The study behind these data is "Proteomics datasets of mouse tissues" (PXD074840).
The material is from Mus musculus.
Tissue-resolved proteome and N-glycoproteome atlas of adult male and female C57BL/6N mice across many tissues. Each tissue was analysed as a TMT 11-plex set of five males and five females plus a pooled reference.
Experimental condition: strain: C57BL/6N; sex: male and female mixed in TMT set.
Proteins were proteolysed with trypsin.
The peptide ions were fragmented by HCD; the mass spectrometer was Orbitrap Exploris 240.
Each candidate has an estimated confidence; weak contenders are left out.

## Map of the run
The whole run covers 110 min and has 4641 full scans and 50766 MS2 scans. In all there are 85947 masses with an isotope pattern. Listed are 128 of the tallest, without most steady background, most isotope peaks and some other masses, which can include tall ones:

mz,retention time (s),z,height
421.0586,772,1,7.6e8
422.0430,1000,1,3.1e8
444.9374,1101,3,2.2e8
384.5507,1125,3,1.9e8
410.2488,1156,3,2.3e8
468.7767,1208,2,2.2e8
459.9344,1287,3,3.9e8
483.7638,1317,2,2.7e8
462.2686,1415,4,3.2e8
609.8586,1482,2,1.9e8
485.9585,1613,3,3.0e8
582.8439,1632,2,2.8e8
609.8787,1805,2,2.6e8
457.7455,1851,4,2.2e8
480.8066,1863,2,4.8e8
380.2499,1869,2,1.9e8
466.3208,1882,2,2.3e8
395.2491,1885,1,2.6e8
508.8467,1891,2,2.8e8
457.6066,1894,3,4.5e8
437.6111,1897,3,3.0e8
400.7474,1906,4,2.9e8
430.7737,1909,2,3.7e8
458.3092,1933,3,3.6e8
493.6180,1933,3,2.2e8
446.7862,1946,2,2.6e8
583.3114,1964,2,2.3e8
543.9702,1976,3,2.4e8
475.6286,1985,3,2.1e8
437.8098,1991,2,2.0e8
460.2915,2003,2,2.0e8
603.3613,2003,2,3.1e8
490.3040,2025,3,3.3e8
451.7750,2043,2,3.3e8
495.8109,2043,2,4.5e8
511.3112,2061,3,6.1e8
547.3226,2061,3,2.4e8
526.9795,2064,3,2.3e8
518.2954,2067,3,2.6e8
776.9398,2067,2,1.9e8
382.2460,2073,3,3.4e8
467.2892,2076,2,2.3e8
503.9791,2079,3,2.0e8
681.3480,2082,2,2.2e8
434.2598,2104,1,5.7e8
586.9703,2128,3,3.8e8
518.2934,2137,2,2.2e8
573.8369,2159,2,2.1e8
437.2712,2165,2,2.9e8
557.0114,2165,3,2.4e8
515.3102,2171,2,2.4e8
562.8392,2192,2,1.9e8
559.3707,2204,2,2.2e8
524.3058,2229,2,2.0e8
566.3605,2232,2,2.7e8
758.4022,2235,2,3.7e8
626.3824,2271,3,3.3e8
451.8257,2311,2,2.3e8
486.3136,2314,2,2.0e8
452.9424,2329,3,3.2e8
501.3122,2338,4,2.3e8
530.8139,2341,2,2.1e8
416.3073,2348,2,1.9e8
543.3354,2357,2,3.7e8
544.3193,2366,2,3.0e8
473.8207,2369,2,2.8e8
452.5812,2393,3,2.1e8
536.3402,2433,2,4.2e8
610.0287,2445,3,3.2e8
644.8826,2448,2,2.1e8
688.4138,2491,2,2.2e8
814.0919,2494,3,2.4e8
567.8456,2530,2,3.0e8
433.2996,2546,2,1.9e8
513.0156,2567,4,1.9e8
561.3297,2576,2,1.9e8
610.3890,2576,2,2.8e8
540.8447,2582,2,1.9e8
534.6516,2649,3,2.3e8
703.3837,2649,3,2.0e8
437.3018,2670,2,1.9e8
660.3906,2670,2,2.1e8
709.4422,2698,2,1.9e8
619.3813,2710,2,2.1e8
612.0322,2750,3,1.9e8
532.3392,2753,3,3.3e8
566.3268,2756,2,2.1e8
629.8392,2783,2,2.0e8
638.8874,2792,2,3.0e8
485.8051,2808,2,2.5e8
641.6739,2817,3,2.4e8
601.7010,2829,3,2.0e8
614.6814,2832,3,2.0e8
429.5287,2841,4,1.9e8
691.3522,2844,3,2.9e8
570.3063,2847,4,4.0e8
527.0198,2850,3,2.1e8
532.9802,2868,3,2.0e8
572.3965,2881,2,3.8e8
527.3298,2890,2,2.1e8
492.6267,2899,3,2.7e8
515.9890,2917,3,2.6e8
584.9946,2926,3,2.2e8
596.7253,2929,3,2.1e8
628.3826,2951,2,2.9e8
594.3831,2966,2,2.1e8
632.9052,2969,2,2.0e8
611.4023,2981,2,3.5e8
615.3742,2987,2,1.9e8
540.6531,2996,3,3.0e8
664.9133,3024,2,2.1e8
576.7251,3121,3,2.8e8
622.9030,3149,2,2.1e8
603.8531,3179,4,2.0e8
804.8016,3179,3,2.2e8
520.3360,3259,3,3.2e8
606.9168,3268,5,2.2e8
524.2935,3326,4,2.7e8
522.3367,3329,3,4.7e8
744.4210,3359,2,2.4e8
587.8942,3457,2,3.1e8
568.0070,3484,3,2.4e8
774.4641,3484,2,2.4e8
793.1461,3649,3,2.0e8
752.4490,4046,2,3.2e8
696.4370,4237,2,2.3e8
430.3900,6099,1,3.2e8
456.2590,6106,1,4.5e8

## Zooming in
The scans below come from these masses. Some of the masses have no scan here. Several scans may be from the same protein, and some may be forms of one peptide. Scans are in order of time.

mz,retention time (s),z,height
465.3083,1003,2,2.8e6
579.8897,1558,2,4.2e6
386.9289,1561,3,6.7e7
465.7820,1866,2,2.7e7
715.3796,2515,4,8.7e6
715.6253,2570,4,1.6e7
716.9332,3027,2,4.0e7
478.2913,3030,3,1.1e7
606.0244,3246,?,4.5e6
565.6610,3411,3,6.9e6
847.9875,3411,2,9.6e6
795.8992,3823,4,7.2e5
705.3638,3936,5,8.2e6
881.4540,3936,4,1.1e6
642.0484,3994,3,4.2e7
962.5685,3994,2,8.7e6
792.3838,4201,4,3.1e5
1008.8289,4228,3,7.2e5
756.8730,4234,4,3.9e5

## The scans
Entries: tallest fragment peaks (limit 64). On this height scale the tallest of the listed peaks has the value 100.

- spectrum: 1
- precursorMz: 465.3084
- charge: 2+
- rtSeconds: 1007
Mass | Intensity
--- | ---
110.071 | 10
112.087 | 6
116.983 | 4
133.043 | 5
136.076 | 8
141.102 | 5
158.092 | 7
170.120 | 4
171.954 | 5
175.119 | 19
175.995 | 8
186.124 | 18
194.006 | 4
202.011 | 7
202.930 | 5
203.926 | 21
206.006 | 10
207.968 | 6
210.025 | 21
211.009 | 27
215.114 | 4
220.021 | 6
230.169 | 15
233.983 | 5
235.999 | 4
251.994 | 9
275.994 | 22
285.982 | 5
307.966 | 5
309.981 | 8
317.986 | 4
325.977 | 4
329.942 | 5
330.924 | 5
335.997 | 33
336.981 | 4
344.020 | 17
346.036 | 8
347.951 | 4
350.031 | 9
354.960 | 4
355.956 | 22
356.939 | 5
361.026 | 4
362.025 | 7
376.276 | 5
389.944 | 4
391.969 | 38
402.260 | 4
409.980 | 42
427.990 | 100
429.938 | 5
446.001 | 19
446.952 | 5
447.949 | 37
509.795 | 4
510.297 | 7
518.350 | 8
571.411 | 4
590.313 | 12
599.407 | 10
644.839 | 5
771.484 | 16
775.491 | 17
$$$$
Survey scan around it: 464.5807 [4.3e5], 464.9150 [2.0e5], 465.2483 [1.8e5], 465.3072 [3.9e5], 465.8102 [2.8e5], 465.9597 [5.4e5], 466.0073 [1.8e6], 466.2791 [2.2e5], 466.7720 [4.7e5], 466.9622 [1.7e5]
Marked peaks: imm. R-NH3 (112.087), y1-NH3 (158.092), y1 (175.119), y2-NH3 (215.114), whole tag (230.169), a4 (571.411), b4 (599.407)
ID: K(tmt)IGAVGR, speculative, 25%; else (tmt)-KIGAVGR, speculative, 5%
The fragments leave the site open.

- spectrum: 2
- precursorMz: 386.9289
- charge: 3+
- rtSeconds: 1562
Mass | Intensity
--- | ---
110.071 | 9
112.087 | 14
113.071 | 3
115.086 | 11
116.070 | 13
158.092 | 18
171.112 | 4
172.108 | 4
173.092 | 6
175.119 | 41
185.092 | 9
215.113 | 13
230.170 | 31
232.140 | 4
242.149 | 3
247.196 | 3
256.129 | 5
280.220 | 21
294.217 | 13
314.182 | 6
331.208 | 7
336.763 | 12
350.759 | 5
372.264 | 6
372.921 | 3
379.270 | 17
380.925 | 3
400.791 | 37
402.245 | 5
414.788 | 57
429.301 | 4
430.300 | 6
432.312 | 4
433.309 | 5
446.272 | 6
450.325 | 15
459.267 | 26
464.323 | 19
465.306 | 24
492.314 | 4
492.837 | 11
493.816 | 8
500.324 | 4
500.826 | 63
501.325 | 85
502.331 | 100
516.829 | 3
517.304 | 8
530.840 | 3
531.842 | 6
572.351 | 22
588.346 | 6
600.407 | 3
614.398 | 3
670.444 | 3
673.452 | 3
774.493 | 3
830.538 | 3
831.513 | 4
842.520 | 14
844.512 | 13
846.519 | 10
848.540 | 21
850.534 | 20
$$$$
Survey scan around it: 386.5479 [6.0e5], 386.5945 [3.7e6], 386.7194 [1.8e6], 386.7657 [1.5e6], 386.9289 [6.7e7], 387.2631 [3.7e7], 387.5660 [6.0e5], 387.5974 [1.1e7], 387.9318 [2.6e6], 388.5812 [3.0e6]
Marked peaks: imm. R-NH3 (112.087), y1-NH3 (158.092), y1 (175.119), y2-NH3 (215.113), whole tag (230.170), y2 (232.140), internal IGA (242.149), b1^2 (294.217), y3-NH3 (314.182), y3 (331.208), b2^2 (350.759), b3^2 (379.270), precursor-H2O^3 (380.925), y4 (402.245), b4^2 (414.788), y5 (459.267), b5^2 (464.323), b6^2 (492.837), y6 (572.351)
ID: (tmt)-K(tmt)IGAVGR, firm, 99%

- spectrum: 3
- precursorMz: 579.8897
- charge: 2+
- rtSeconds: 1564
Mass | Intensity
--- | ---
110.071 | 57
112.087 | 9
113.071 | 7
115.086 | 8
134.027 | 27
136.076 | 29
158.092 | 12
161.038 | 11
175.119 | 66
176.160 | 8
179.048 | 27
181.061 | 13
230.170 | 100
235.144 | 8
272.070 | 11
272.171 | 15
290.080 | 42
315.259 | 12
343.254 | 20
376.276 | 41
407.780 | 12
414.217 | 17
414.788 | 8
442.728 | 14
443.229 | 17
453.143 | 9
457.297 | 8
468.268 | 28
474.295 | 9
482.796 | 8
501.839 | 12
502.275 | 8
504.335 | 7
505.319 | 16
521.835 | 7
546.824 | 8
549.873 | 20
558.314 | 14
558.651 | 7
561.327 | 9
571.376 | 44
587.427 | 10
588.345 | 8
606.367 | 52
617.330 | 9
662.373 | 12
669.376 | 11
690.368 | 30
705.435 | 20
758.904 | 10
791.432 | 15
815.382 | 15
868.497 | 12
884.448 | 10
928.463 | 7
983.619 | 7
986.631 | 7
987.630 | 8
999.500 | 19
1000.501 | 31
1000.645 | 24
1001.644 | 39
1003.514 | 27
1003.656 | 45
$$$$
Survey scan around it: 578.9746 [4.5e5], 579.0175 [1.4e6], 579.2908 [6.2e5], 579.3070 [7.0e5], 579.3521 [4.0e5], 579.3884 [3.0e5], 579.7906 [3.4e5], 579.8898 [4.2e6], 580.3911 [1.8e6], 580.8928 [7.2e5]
Marked peaks: imm. R-NH3 (112.087), y1-NH3 (158.092), y1 (175.119), whole tag (230.170), b4^2 (414.788), precursor-NH3^2 (571.376), b1 (587.427)
ID: (tmt)-K(tmt)IGAVGR, good, 90%

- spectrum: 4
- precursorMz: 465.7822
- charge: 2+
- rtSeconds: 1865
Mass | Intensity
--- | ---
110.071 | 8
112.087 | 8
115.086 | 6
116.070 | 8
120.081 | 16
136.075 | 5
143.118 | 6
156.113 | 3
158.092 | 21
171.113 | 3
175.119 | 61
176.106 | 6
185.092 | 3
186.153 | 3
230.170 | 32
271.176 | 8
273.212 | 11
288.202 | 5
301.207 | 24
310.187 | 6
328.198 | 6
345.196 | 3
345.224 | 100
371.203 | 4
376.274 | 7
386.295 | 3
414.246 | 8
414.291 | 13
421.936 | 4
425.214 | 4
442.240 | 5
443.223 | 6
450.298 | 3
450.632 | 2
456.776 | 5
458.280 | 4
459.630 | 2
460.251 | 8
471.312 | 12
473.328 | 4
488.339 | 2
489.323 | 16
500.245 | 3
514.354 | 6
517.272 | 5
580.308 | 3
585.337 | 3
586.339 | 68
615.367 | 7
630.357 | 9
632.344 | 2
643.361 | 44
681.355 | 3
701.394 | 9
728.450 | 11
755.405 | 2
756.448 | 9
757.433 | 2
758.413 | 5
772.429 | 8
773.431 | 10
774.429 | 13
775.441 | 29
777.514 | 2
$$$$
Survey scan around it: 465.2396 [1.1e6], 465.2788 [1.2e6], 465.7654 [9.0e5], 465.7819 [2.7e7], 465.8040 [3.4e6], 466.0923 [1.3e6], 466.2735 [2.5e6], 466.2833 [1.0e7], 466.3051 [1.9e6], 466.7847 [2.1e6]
Marked peaks: imm. R-NH3 (112.087), internal LG-CO (143.118), y1-NH3 (158.092), internal LG (171.113), y1 (175.119), whole tag (230.170), y2-NH3 (271.176), a1 (273.212), y2 (288.202), b1 (301.207), y3-NH3 (328.198), y3 (345.224), a2 (386.295), b2 (414.291), y4-H2O (442.240), y4-NH3 (443.223), precursor-H2O^2 (456.776), y4 (460.251), b3 (471.312), y5-NH3 (500.245), y5 (517.272), b4 (586.339), a5 (615.367), y6 (630.357), b5 (643.361), a6 (728.450), b6 (756.448)
ID: (tmt)-ALGN(deam)GLR, firm, 99%

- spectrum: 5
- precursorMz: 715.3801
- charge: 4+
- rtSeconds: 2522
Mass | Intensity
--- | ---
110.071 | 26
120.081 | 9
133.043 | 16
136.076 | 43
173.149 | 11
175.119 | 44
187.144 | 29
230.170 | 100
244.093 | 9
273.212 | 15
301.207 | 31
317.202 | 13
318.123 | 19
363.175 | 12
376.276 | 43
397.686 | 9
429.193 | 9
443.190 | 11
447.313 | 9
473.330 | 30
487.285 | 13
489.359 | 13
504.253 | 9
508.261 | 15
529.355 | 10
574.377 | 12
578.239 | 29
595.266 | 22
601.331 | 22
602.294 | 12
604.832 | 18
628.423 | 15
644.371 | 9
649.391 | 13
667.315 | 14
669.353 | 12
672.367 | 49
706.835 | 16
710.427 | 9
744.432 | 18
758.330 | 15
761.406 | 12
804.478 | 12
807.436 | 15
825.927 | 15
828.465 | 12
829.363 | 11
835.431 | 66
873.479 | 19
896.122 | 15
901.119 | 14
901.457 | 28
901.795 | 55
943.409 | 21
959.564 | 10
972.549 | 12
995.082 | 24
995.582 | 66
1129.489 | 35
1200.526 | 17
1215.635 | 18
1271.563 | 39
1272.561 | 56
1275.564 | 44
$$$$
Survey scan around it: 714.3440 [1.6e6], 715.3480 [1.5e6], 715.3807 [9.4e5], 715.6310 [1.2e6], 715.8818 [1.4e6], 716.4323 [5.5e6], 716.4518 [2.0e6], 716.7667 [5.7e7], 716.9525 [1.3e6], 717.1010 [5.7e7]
Marked peaks: imm. C(cam) (133.043), imm. Y (136.076), whole tag (230.170), y1 (376.276), y2 (489.359), b2 (508.261), b6^2 (604.832), y3 (649.391), b7^2 (669.353), y11^2 (761.406), y12^2 (825.927)
ID: (tmt)-YDVEK(tmt)DEPVRDANGYC(cam)IK(tmt), good, 90%

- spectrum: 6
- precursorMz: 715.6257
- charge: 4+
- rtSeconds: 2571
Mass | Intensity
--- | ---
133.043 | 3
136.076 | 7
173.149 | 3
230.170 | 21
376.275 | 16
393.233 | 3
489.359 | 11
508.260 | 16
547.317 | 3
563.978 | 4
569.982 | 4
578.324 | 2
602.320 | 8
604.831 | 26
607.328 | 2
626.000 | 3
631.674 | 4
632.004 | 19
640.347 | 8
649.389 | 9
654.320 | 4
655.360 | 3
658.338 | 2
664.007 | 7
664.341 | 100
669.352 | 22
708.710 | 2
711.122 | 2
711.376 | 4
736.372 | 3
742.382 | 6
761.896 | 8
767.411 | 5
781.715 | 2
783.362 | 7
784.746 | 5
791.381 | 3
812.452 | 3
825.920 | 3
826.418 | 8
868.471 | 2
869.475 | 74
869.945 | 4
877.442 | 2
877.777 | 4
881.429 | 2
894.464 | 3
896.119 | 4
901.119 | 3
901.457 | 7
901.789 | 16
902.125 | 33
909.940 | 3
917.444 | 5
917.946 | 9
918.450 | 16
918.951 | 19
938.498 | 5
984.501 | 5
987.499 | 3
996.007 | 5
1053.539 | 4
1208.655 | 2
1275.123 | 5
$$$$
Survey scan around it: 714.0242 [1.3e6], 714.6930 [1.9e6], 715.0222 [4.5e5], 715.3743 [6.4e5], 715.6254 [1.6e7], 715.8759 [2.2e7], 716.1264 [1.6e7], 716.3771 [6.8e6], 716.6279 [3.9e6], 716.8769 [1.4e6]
Against scan 5, the neutral mass is about 0.98 Da heavier. Shared peaks include scan 5's b2, b6^2, b7^2, y1, y2 and y3. Moved by the same mass, divided by the ion's charge: scan 5's y11^2 to 761.896, y12^2 to 826.418.
Marked peaks: imm. C(cam) (133.043), imm. Y (136.076), whole tag (230.170), y1 (376.275), b1 (393.233), y2 (489.359), b2 (508.260), b5^2 (547.317), b10^3 (563.978), b11^3 (602.320), b6^2 (604.831), b3 (607.328), b12^3 (626.000), y3 (649.389), internal PVRDAN(deam) (654.320), b13^3 (664.341), b7^2 (669.352), y14^3 (708.710), precursor-H2O^4 (711.122), precursor-H2O^4 M+1 (711.376), b4 (736.372), y11^2 (761.896), b9^2 (767.411), y16^3 (784.746), y4 (812.452), y12^2 (826.418), y5 (869.475), b11-NH3^2 (894.464), b12^2 (938.498), y6 (984.501), b13-NH3^2 (987.499), b13^2 (996.007), b6 (1208.655)
ID: (tmt)-YDVEK(tmt)DEPVRDAN(deam)GYC(cam)IK(tmt), firm, 99%

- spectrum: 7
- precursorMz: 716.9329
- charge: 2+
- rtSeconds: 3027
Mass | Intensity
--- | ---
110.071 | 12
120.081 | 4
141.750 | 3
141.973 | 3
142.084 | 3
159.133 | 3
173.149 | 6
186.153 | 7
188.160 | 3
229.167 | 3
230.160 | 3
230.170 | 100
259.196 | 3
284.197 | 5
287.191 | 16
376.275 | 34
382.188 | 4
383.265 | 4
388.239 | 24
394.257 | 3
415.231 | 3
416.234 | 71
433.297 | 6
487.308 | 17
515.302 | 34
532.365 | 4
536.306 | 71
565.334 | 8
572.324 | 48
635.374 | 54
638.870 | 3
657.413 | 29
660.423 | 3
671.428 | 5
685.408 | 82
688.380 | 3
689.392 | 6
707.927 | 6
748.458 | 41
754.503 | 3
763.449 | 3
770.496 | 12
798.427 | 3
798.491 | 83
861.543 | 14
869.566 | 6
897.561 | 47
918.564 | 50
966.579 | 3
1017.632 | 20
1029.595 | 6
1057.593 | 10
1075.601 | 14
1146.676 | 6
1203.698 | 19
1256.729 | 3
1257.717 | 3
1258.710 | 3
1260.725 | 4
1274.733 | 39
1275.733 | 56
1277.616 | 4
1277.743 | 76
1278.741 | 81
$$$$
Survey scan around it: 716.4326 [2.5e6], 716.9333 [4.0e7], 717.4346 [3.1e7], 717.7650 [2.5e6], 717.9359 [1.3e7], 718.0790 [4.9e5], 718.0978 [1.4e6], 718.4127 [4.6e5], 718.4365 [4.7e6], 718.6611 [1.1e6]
Marked peaks: whole tag (230.170), a1 (259.196), internal GLL (284.197), b1 (287.191), y1 (376.275), internal VGLL (383.265), a2 (388.239), b2 (416.234), a3 (487.308), b3 (515.302), y2 (536.306), b4 (572.324), y3 (635.374), a5 (657.413), b5 (685.408), precursor-H2O^2 (707.927), y4 (748.458), a6 (770.496), b6 (798.491), y5 (861.543), a7 (869.566), b7 (897.561), y6 (918.564), y7 (1017.632), a8 (1029.595), b8 (1057.593), y8 (1146.676)
ID: (tmt)-GEVGLLVC(cam)K(tmt), firm, 99%

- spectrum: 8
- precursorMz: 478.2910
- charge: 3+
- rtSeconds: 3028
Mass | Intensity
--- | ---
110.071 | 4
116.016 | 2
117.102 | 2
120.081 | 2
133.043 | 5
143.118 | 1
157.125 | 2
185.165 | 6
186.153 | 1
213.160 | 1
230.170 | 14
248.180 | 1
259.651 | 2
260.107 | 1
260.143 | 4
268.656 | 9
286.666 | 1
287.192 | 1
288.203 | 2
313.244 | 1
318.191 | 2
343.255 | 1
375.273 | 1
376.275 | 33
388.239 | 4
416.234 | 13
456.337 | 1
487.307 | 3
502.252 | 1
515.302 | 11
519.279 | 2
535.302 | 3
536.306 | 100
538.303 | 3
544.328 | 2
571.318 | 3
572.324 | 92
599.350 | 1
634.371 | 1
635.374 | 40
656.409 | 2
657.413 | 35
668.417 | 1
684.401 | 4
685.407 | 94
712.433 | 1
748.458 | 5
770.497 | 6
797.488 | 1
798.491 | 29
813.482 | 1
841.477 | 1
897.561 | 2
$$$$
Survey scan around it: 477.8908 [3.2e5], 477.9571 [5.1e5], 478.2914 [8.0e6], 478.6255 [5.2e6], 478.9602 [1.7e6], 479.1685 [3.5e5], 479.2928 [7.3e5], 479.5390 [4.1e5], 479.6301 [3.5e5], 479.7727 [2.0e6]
The same neutral mass as scan 7, at another charge and at about the same time. Shared peaks include that scan's b4, b5, b6, b7, y1, y2, y3 and y4.
Marked peaks: imm. C(cam) (133.043), internal LV-CO (185.165), internal LV (213.160), whole tag (230.170), internal VC(cam) (260.107), y2-NH3^2 (260.143), y2^2 (268.656), b1 (287.192), y3^2 (318.191), y1 (376.275), a2 (388.239), b2 (416.234), a3 (487.307), b3 (515.302), y2-NH3 (519.279), y2 (536.306), a4 (544.328), b4 (572.324), y3 (635.374), a5 (657.413), b5 (685.407), y4 (748.458), a6 (770.497), b6 (798.491), b7 (897.561)
ID: (tmt)-GEVGLLVC(cam)K(tmt), firm, 99%

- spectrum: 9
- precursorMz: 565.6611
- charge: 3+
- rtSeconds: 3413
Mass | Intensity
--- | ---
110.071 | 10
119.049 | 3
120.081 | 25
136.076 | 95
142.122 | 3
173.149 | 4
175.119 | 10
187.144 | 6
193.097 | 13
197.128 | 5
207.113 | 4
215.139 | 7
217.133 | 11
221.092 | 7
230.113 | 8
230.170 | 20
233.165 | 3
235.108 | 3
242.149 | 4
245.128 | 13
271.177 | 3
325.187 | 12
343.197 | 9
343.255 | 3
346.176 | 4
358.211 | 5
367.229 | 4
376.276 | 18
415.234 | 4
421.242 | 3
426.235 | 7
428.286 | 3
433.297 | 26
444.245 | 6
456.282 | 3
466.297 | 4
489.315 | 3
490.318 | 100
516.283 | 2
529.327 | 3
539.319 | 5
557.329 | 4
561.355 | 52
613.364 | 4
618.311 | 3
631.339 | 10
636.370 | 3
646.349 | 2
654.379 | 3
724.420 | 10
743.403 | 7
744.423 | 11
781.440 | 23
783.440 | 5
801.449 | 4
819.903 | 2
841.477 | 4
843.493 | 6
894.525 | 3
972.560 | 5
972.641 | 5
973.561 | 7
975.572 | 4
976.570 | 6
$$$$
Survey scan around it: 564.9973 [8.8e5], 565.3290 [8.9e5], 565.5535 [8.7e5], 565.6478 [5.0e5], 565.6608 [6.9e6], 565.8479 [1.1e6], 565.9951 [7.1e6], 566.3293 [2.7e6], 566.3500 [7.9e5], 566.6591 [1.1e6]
Marked peaks: imm. F (120.081), imm. Y (136.076), a2 (187.144), internal GY-CO (193.097), b2-H2O (197.128), internal YA-CO (207.113), b2 (215.139), internal PF-CO (217.133), internal GY (221.092), internal TQ (230.113), whole tag (230.170), internal YA (235.108), internal QL (242.149), internal PF (245.128), b3-H2O (325.187), b3 (343.197), internal TPF (346.176), internal PFI (358.211), y1 (376.276), internal PFIG (415.234), a4 (428.286), y2 (433.297), internal TQLT (444.245), b4 (456.282), y3 (490.318), b5-H2O (539.319), b5 (557.329), y4 (561.355), b6-H2O (636.370), b6 (654.379), y5 (724.420), y6 (781.440), b7-H2O (783.440), b7 (801.449), y7 (894.525)
ID: ITQLTPFIGYAGGK(tmt), firm, 99%

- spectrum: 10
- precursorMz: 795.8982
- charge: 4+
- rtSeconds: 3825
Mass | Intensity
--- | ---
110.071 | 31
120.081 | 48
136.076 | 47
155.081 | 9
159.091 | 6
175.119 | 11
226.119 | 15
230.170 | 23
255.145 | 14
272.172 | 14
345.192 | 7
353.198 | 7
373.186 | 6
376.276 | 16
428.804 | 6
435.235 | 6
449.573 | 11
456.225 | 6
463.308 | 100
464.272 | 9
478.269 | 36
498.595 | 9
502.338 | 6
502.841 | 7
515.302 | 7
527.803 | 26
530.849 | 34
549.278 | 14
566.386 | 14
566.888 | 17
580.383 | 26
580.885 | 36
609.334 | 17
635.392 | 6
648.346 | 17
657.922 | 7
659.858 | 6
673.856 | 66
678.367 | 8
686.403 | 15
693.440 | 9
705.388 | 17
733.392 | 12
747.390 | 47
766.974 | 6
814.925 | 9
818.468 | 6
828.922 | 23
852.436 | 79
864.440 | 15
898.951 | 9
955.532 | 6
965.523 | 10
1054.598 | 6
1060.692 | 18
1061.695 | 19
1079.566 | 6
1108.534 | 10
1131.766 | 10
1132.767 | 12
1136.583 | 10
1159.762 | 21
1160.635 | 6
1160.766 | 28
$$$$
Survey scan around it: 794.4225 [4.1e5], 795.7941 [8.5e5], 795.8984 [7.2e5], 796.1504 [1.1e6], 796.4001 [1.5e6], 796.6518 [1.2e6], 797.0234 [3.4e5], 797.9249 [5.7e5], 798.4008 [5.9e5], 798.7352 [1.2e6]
Marked peaks: imm. H (110.071), imm. F (120.081), imm. Y (136.076), y1 (175.119), whole tag (230.170), y2-NH3 (255.145), y2 (272.172), b4^2 (353.198), y3 (435.235), b9^3 (449.573), b6^2 (478.269), b10^3 (498.595), b7^2 (527.803), y4 (549.278), b8^2 (609.334), y5 (648.346), b9^2 (673.856), b4 (705.388), b10^2 (747.390), b5 (818.468), b11^2 (828.922), y7 (852.436), b12^2 (864.440), b13-H2O^2 (898.951), b6 (955.532), y8 (965.523), b7 (1054.598), y9 (1079.566), b17^2 (1108.534), y10 (1136.583)
ID: (tmt)-RFGDIHVYEFYASTEGNIGFVNYPR, firm, 99%

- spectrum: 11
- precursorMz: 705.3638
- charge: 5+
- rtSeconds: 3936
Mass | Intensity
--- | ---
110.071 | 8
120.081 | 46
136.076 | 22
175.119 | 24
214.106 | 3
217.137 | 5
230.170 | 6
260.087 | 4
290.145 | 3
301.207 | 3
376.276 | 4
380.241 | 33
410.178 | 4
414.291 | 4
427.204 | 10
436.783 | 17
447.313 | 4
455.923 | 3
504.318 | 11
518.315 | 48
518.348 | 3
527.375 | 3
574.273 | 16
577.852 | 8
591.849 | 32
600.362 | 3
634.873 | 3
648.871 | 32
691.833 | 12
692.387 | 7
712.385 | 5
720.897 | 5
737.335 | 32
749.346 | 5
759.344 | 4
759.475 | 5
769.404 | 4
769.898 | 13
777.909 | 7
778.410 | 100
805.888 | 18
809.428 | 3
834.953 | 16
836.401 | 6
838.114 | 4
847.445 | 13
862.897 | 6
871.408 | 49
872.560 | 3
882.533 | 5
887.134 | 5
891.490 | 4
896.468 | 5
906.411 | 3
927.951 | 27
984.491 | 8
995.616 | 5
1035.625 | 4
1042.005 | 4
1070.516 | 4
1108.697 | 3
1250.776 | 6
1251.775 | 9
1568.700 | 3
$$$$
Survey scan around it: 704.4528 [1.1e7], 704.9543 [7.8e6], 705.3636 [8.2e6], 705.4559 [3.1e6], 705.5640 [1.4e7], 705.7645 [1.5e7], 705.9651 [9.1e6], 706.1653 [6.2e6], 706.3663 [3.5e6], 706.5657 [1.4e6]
Marked peaks: imm. H (110.071), imm. F (120.081), imm. Y (136.076), y1 (175.119), y3^2 (214.106), whole tag (230.170), internal SGD (260.087), y2 (290.145), b3^2 (380.241), y3-NH3 (410.178), y3 (427.204), b4^2 (436.783), b5^2 (518.315), y4 (574.273), b6^2 (591.849), b7^2 (648.871), y10^2 (691.833), b8^2 (692.387), b9-NH3^2 (712.385), b9^2 (720.897), y5 (737.335), y11^2 (749.346), b3 (759.475), b10-H2O^2 (769.404), b10-NH3^2 (769.898), b10^2 (778.410), y12^2 (805.888), b17^3 (809.428), b11^2 (834.953), y6 (836.401), b18^3 (847.445), y13-NH3^2 (862.897), y13^2 (871.408), b4 (872.560), b12^2 (891.490), b19^3 (896.468), y14^2 (927.951), y15^2 (984.491), b5 (1035.625), y16^2 (1042.005), y17^2 (1070.516)
ID: (tmt)-K(tmt)GDIYFNSGDLLMIDRENFVYFHDR, firm, 99%

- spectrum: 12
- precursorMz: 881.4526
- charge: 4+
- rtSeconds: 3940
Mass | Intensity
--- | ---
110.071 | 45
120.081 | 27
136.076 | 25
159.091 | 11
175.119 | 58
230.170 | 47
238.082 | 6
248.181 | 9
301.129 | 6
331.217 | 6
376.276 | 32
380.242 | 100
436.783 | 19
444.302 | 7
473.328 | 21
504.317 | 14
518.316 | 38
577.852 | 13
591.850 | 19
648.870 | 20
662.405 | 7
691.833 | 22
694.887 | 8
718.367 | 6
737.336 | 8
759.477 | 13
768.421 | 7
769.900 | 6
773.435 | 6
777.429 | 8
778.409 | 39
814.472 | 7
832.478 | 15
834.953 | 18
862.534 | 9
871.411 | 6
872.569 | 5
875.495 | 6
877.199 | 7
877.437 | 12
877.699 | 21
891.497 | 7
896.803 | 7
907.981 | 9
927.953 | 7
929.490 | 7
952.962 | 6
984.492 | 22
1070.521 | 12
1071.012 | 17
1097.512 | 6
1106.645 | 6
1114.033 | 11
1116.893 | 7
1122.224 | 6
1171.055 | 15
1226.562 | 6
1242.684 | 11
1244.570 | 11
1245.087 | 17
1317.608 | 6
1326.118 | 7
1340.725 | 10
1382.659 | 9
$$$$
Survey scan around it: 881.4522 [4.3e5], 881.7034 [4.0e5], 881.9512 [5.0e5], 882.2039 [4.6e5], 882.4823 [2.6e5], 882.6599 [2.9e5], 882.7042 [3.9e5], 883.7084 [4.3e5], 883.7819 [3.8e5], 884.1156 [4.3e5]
The same neutral mass as scan 11, at another charge and at about the same time. The peaks in common include that scan's b12^2, y1, y5, y10^2, y13^2, y14^2, y15^2 and y17^2.
Marked peaks: imm. H (110.071), imm. F (120.081), imm. Y (136.076), y1 (175.119), whole tag (230.170), b3^2 (380.242), b4^2 (436.783), b5^2 (518.316), b6^2 (591.850), b7^2 (648.870), y10^2 (691.833), y5 (737.336), b3 (759.477), b10-NH3^2 (769.900), b10^2 (778.409), b11^2 (834.953), y13^2 (871.411), precursor-NH3^4 (877.199), b12^2 (891.497), y14^2 (927.953), b20^3 (929.490), y15^2 (984.492), y17^2 (1070.521), y8 (1097.512), y18^2 (1114.033), b24^3 (1116.893), y19^2 (1171.055), y9 (1226.562), y21-NH3^2 (1317.608), y21^2 (1326.118), y10 (1382.659)
ID: (tmt)-K(tmt)GDIYFNSGDLLMIDRENFVYFHDR, firm, 99%

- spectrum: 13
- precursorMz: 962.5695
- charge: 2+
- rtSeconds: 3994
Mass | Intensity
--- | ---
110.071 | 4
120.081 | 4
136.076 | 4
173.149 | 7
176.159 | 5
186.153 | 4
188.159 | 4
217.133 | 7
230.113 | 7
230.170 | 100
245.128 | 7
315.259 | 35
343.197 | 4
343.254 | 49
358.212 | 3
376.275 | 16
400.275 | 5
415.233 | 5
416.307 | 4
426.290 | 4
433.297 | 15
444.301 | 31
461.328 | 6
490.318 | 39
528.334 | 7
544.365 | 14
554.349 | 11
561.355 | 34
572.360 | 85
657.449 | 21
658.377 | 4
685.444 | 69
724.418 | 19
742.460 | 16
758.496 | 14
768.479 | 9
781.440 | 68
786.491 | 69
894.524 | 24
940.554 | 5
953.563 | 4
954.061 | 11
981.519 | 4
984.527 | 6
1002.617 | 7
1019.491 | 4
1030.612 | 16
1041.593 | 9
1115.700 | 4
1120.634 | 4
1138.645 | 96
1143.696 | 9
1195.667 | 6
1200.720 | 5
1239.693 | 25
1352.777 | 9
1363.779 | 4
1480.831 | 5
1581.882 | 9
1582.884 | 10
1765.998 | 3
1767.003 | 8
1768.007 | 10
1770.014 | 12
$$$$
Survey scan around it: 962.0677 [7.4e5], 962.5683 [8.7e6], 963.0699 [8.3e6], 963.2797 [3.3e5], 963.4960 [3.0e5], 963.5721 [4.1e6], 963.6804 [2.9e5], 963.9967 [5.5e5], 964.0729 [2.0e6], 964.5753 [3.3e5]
Relative to scan 9, the neutral mass is about 229.16 Da heavier. Recurring here: scan 9's y1, y2, y3, y4, y5, y6 and y7. Moved by the same mass: scan 9's b2 to 444.301, b3 to 572.360, b4 to 685.444, b5 to 786.491, b7 to 1030.612.
Marked peaks: imm. F (120.081), imm. Y (136.076), internal PF-CO (217.133), internal TQ (230.113), whole tag (230.170), internal PF (245.128), a1 (315.259), internal TQL (343.197), b1 (343.254), internal PFI (358.212), y1 (376.275), internal PFIG (415.233), a2 (416.307), b2-H2O (426.290), y2 (433.297), b2 (444.301), y3 (490.318), a3 (544.365), b3-H2O (554.349), y4 (561.355), b3 (572.360), a4 (657.449), b4 (685.444), y5 (724.418), a5 (758.496), b5-H2O (768.479), y6 (781.440), b5 (786.491), y7 (894.524), precursor-H2O^2 (953.563), precursor-NH3^2 (954.061), a7 (1002.617), b7 (1030.612), y8 (1041.593), a8 (1115.700), y9 (1138.645), b8 (1143.696), b9 (1200.720), y10 (1239.693), y11 (1352.777), b10 (1363.779), y12 (1480.831), y13 (1581.882), y13 M+1 (1582.884)
ID: (tmt)-ITQLTPFIGYAGGK(tmt), firm, 99%

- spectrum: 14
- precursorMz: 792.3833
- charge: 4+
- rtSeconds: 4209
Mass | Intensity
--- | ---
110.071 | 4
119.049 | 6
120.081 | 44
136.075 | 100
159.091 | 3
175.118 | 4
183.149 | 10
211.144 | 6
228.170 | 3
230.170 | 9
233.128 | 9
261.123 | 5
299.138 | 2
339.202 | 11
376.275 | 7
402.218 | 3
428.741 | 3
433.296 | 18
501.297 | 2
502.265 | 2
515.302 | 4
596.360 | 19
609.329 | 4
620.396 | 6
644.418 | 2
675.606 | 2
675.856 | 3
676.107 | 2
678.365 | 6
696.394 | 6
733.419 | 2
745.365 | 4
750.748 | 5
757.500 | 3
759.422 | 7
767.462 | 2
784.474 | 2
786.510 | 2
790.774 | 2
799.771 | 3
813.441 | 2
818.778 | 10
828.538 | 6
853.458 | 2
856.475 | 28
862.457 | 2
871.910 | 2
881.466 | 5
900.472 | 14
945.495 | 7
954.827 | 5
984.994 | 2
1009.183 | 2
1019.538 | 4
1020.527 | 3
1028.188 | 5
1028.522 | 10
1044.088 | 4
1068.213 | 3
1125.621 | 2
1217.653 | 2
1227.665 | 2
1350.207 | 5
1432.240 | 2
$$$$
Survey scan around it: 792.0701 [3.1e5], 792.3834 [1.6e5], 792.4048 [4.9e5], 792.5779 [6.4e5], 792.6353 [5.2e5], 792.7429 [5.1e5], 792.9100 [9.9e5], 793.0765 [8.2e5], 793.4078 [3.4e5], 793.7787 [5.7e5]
Marked peaks: imm. H (110.071), imm. F (120.081), imm. Y (136.075), y1 (175.118), whole tag (230.170), b2 (402.218), b3 (515.302), b4 (678.365)
ID: (tmt)-GDIYFNSGDLLMIDREN(deam)FVYFHDR, speculative, 25%; else (tmt)-GDIYFN(deam)SGDLLMIDRENFVYFHDR, speculative, 5%
The fragments leave the site open.

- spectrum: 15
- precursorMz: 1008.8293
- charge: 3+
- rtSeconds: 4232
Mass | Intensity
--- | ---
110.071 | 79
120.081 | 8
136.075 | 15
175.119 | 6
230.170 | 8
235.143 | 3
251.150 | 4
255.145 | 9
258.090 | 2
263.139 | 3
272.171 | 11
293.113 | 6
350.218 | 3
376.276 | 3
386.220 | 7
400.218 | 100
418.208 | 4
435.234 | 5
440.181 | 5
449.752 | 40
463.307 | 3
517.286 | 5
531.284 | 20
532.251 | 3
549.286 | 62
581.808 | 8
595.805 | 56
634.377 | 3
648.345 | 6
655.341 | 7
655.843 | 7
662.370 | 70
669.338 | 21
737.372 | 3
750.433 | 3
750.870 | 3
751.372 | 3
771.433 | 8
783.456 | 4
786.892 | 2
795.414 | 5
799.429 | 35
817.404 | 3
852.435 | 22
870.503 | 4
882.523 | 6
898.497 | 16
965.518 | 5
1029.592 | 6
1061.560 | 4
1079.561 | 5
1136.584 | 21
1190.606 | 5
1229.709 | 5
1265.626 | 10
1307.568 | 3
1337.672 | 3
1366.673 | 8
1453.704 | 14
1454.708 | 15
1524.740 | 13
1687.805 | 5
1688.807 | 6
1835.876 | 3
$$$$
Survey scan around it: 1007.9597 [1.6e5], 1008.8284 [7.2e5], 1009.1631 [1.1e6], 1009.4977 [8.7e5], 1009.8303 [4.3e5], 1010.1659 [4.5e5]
Relative to scan 10, this peptide measures about 156.10 Da lighter. The peaks in common include that scan's y1, y2, y3, y5, y7, y8, y9 and y10. Moved by the same mass, divided by the ion's charge: scan 10's b4 to 549.286 (b3 here), b5 to 662.370 (b4 here), b6 to 799.429 (b5 here), b6^2 to 400.218 (b5^2 here), b7 to 898.497 (b6 here).
Marked peaks: imm. H (110.071), imm. F (120.081), imm. Y (136.075), y1 (175.119), whole tag (230.170), internal VY-CO (235.143), internal IH (251.150), y2-NH3 (255.145), internal VY (263.139), y2 (272.171), internal YE (293.113), internal IHV (350.218), b5^2 (400.218), y3-NH3 (418.208), y3 (435.234), internal YEF (440.181), b6^2 (449.752), b7^2 (531.284), y4-NH3 (532.251), b3 (549.286), b8^2 (595.805), a4 (634.377), y5 (648.345), b4 (662.370), b9^2 (669.338), b10^2 (750.870), b10^2 M+1 (751.372), a5 (771.433), y6 (795.414), b5 (799.429), y7 (852.435), a6 (870.503), b6 (898.497), y8 (965.518), b7 (1061.560), y9 (1079.561), y10 (1136.584), b8 (1190.606), y11 (1265.626), b9 (1337.672), y12 (1366.673), y13 (1453.704), y13 M+1 (1454.708), y14 (1524.740), y15 (1687.805), y15 M+1 (1688.807)
ID: (tmt)-FGDIHVYEFYASTEGNIGFVNYPR, firm, 99%

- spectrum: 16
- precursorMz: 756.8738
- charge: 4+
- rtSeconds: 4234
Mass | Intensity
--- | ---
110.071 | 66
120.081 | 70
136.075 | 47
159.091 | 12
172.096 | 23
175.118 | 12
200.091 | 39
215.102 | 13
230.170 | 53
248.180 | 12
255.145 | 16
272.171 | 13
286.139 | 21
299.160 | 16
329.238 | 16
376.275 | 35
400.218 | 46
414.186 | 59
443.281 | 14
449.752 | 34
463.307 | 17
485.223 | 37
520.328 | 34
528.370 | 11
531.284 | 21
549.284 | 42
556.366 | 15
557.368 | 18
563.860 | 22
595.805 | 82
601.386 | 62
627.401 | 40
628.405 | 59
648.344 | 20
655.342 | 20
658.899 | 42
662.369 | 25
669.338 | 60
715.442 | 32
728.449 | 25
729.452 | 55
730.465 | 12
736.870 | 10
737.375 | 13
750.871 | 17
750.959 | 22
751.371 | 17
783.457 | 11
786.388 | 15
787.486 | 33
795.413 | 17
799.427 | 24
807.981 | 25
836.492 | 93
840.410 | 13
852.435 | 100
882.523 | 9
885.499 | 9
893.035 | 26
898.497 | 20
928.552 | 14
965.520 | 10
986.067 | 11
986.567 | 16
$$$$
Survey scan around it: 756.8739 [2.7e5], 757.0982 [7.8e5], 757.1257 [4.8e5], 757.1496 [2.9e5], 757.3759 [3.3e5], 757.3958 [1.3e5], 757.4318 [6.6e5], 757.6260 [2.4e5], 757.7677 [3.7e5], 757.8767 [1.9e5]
The same neutral mass as scan 15, at another charge and at about the same time. Recurring here: scan 15's b9^2, b10^2, y1, y2, y5, y6, y7 and y8.
Marked peaks: imm. H (110.071), imm. F (120.081), imm. Y (136.075), y1 (175.118), whole tag (230.170), y2-NH3 (255.145), y2 (272.171), internal GDI (286.139), b5^2 (400.218), b6^2 (449.752), b7^2 (531.284), b3 (549.284), b8^2 (595.805), y5 (648.344), b4 (662.369), b9^2 (669.338), b10^2 (750.871), b10^2 M+1 (751.371), b11^2 (786.388), y6 (795.413), b5 (799.427), y7 (852.435), b6 (898.497), y8 (965.520)
ID: (tmt)-FGDIHVYEFYASTEGNIGFVNYPR, firm, 98%

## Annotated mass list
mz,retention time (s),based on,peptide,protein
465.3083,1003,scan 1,K(tmt)IGAVGR (only a guess),"Slc27a2, if the peptide is right"
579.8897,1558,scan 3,(tmt)-K(tmt)IGAVGR,Slc27a2
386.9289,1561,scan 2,(tmt)-K(tmt)IGAVGR,Slc27a2
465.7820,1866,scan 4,(tmt)-ALGN(deam)GLR,Slc27a2 (or a close relative)
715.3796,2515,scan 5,(tmt)-YDVEK(tmt)DEPVRDANGYC(cam)IK(tmt),Slc27a2
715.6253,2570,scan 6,(tmt)-YDVEK(tmt)DEPVRDAN(deam)GYC(cam)IK(tmt),Slc27a2
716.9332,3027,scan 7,(tmt)-GEVGLLVC(cam)K(tmt),Slc27a2
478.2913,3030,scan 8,(tmt)-GEVGLLVC(cam)K(tmt),Slc27a2
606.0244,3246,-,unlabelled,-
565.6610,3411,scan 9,ITQLTPFIGYAGGK(tmt),Slc27a2
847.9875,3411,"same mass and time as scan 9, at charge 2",ITQLTPFIGYAGGK(tmt),Slc27a2
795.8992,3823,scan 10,(tmt)-RFGDIHVYEFYASTEGNIGFVNYPR,Slc27a2
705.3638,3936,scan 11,(tmt)-K(tmt)GDIYFNSGDLLMIDRENFVYFHDR,Slc27a2
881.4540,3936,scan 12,(tmt)-K(tmt)GDIYFNSGDLLMIDRENFVYFHDR,Slc27a2
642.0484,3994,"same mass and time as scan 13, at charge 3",(tmt)-ITQLTPFIGYAGGK(tmt),Slc27a2
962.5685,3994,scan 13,(tmt)-ITQLTPFIGYAGGK(tmt),Slc27a2
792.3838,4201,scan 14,(tmt)-GDIYFNSGDLLMIDREN(deam)FVYFHDR (only a guess),"Slc27a2, if the peptide is right"
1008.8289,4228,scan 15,(tmt)-FGDIHVYEFYASTEGNIGFVNYPR,Slc27a2
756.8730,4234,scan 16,(tmt)-FGDIHVYEFYASTEGNIGFVNYPR,Slc27a2

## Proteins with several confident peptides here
- Scans 2, 3, 4, 5, 6, 7, 8, 9, 10, 11, 12, 13, 15 and 16: 8 peptides of Long-chain fatty acid transport protein 2 (Slc27a2, O35488). These scans cover residues 336-342, 352-383, 399-416, 420-442 and 456-480 of its 620 residues. 1 of the peptides could also come from a close relative. Scans 1 and 14 may belong here too.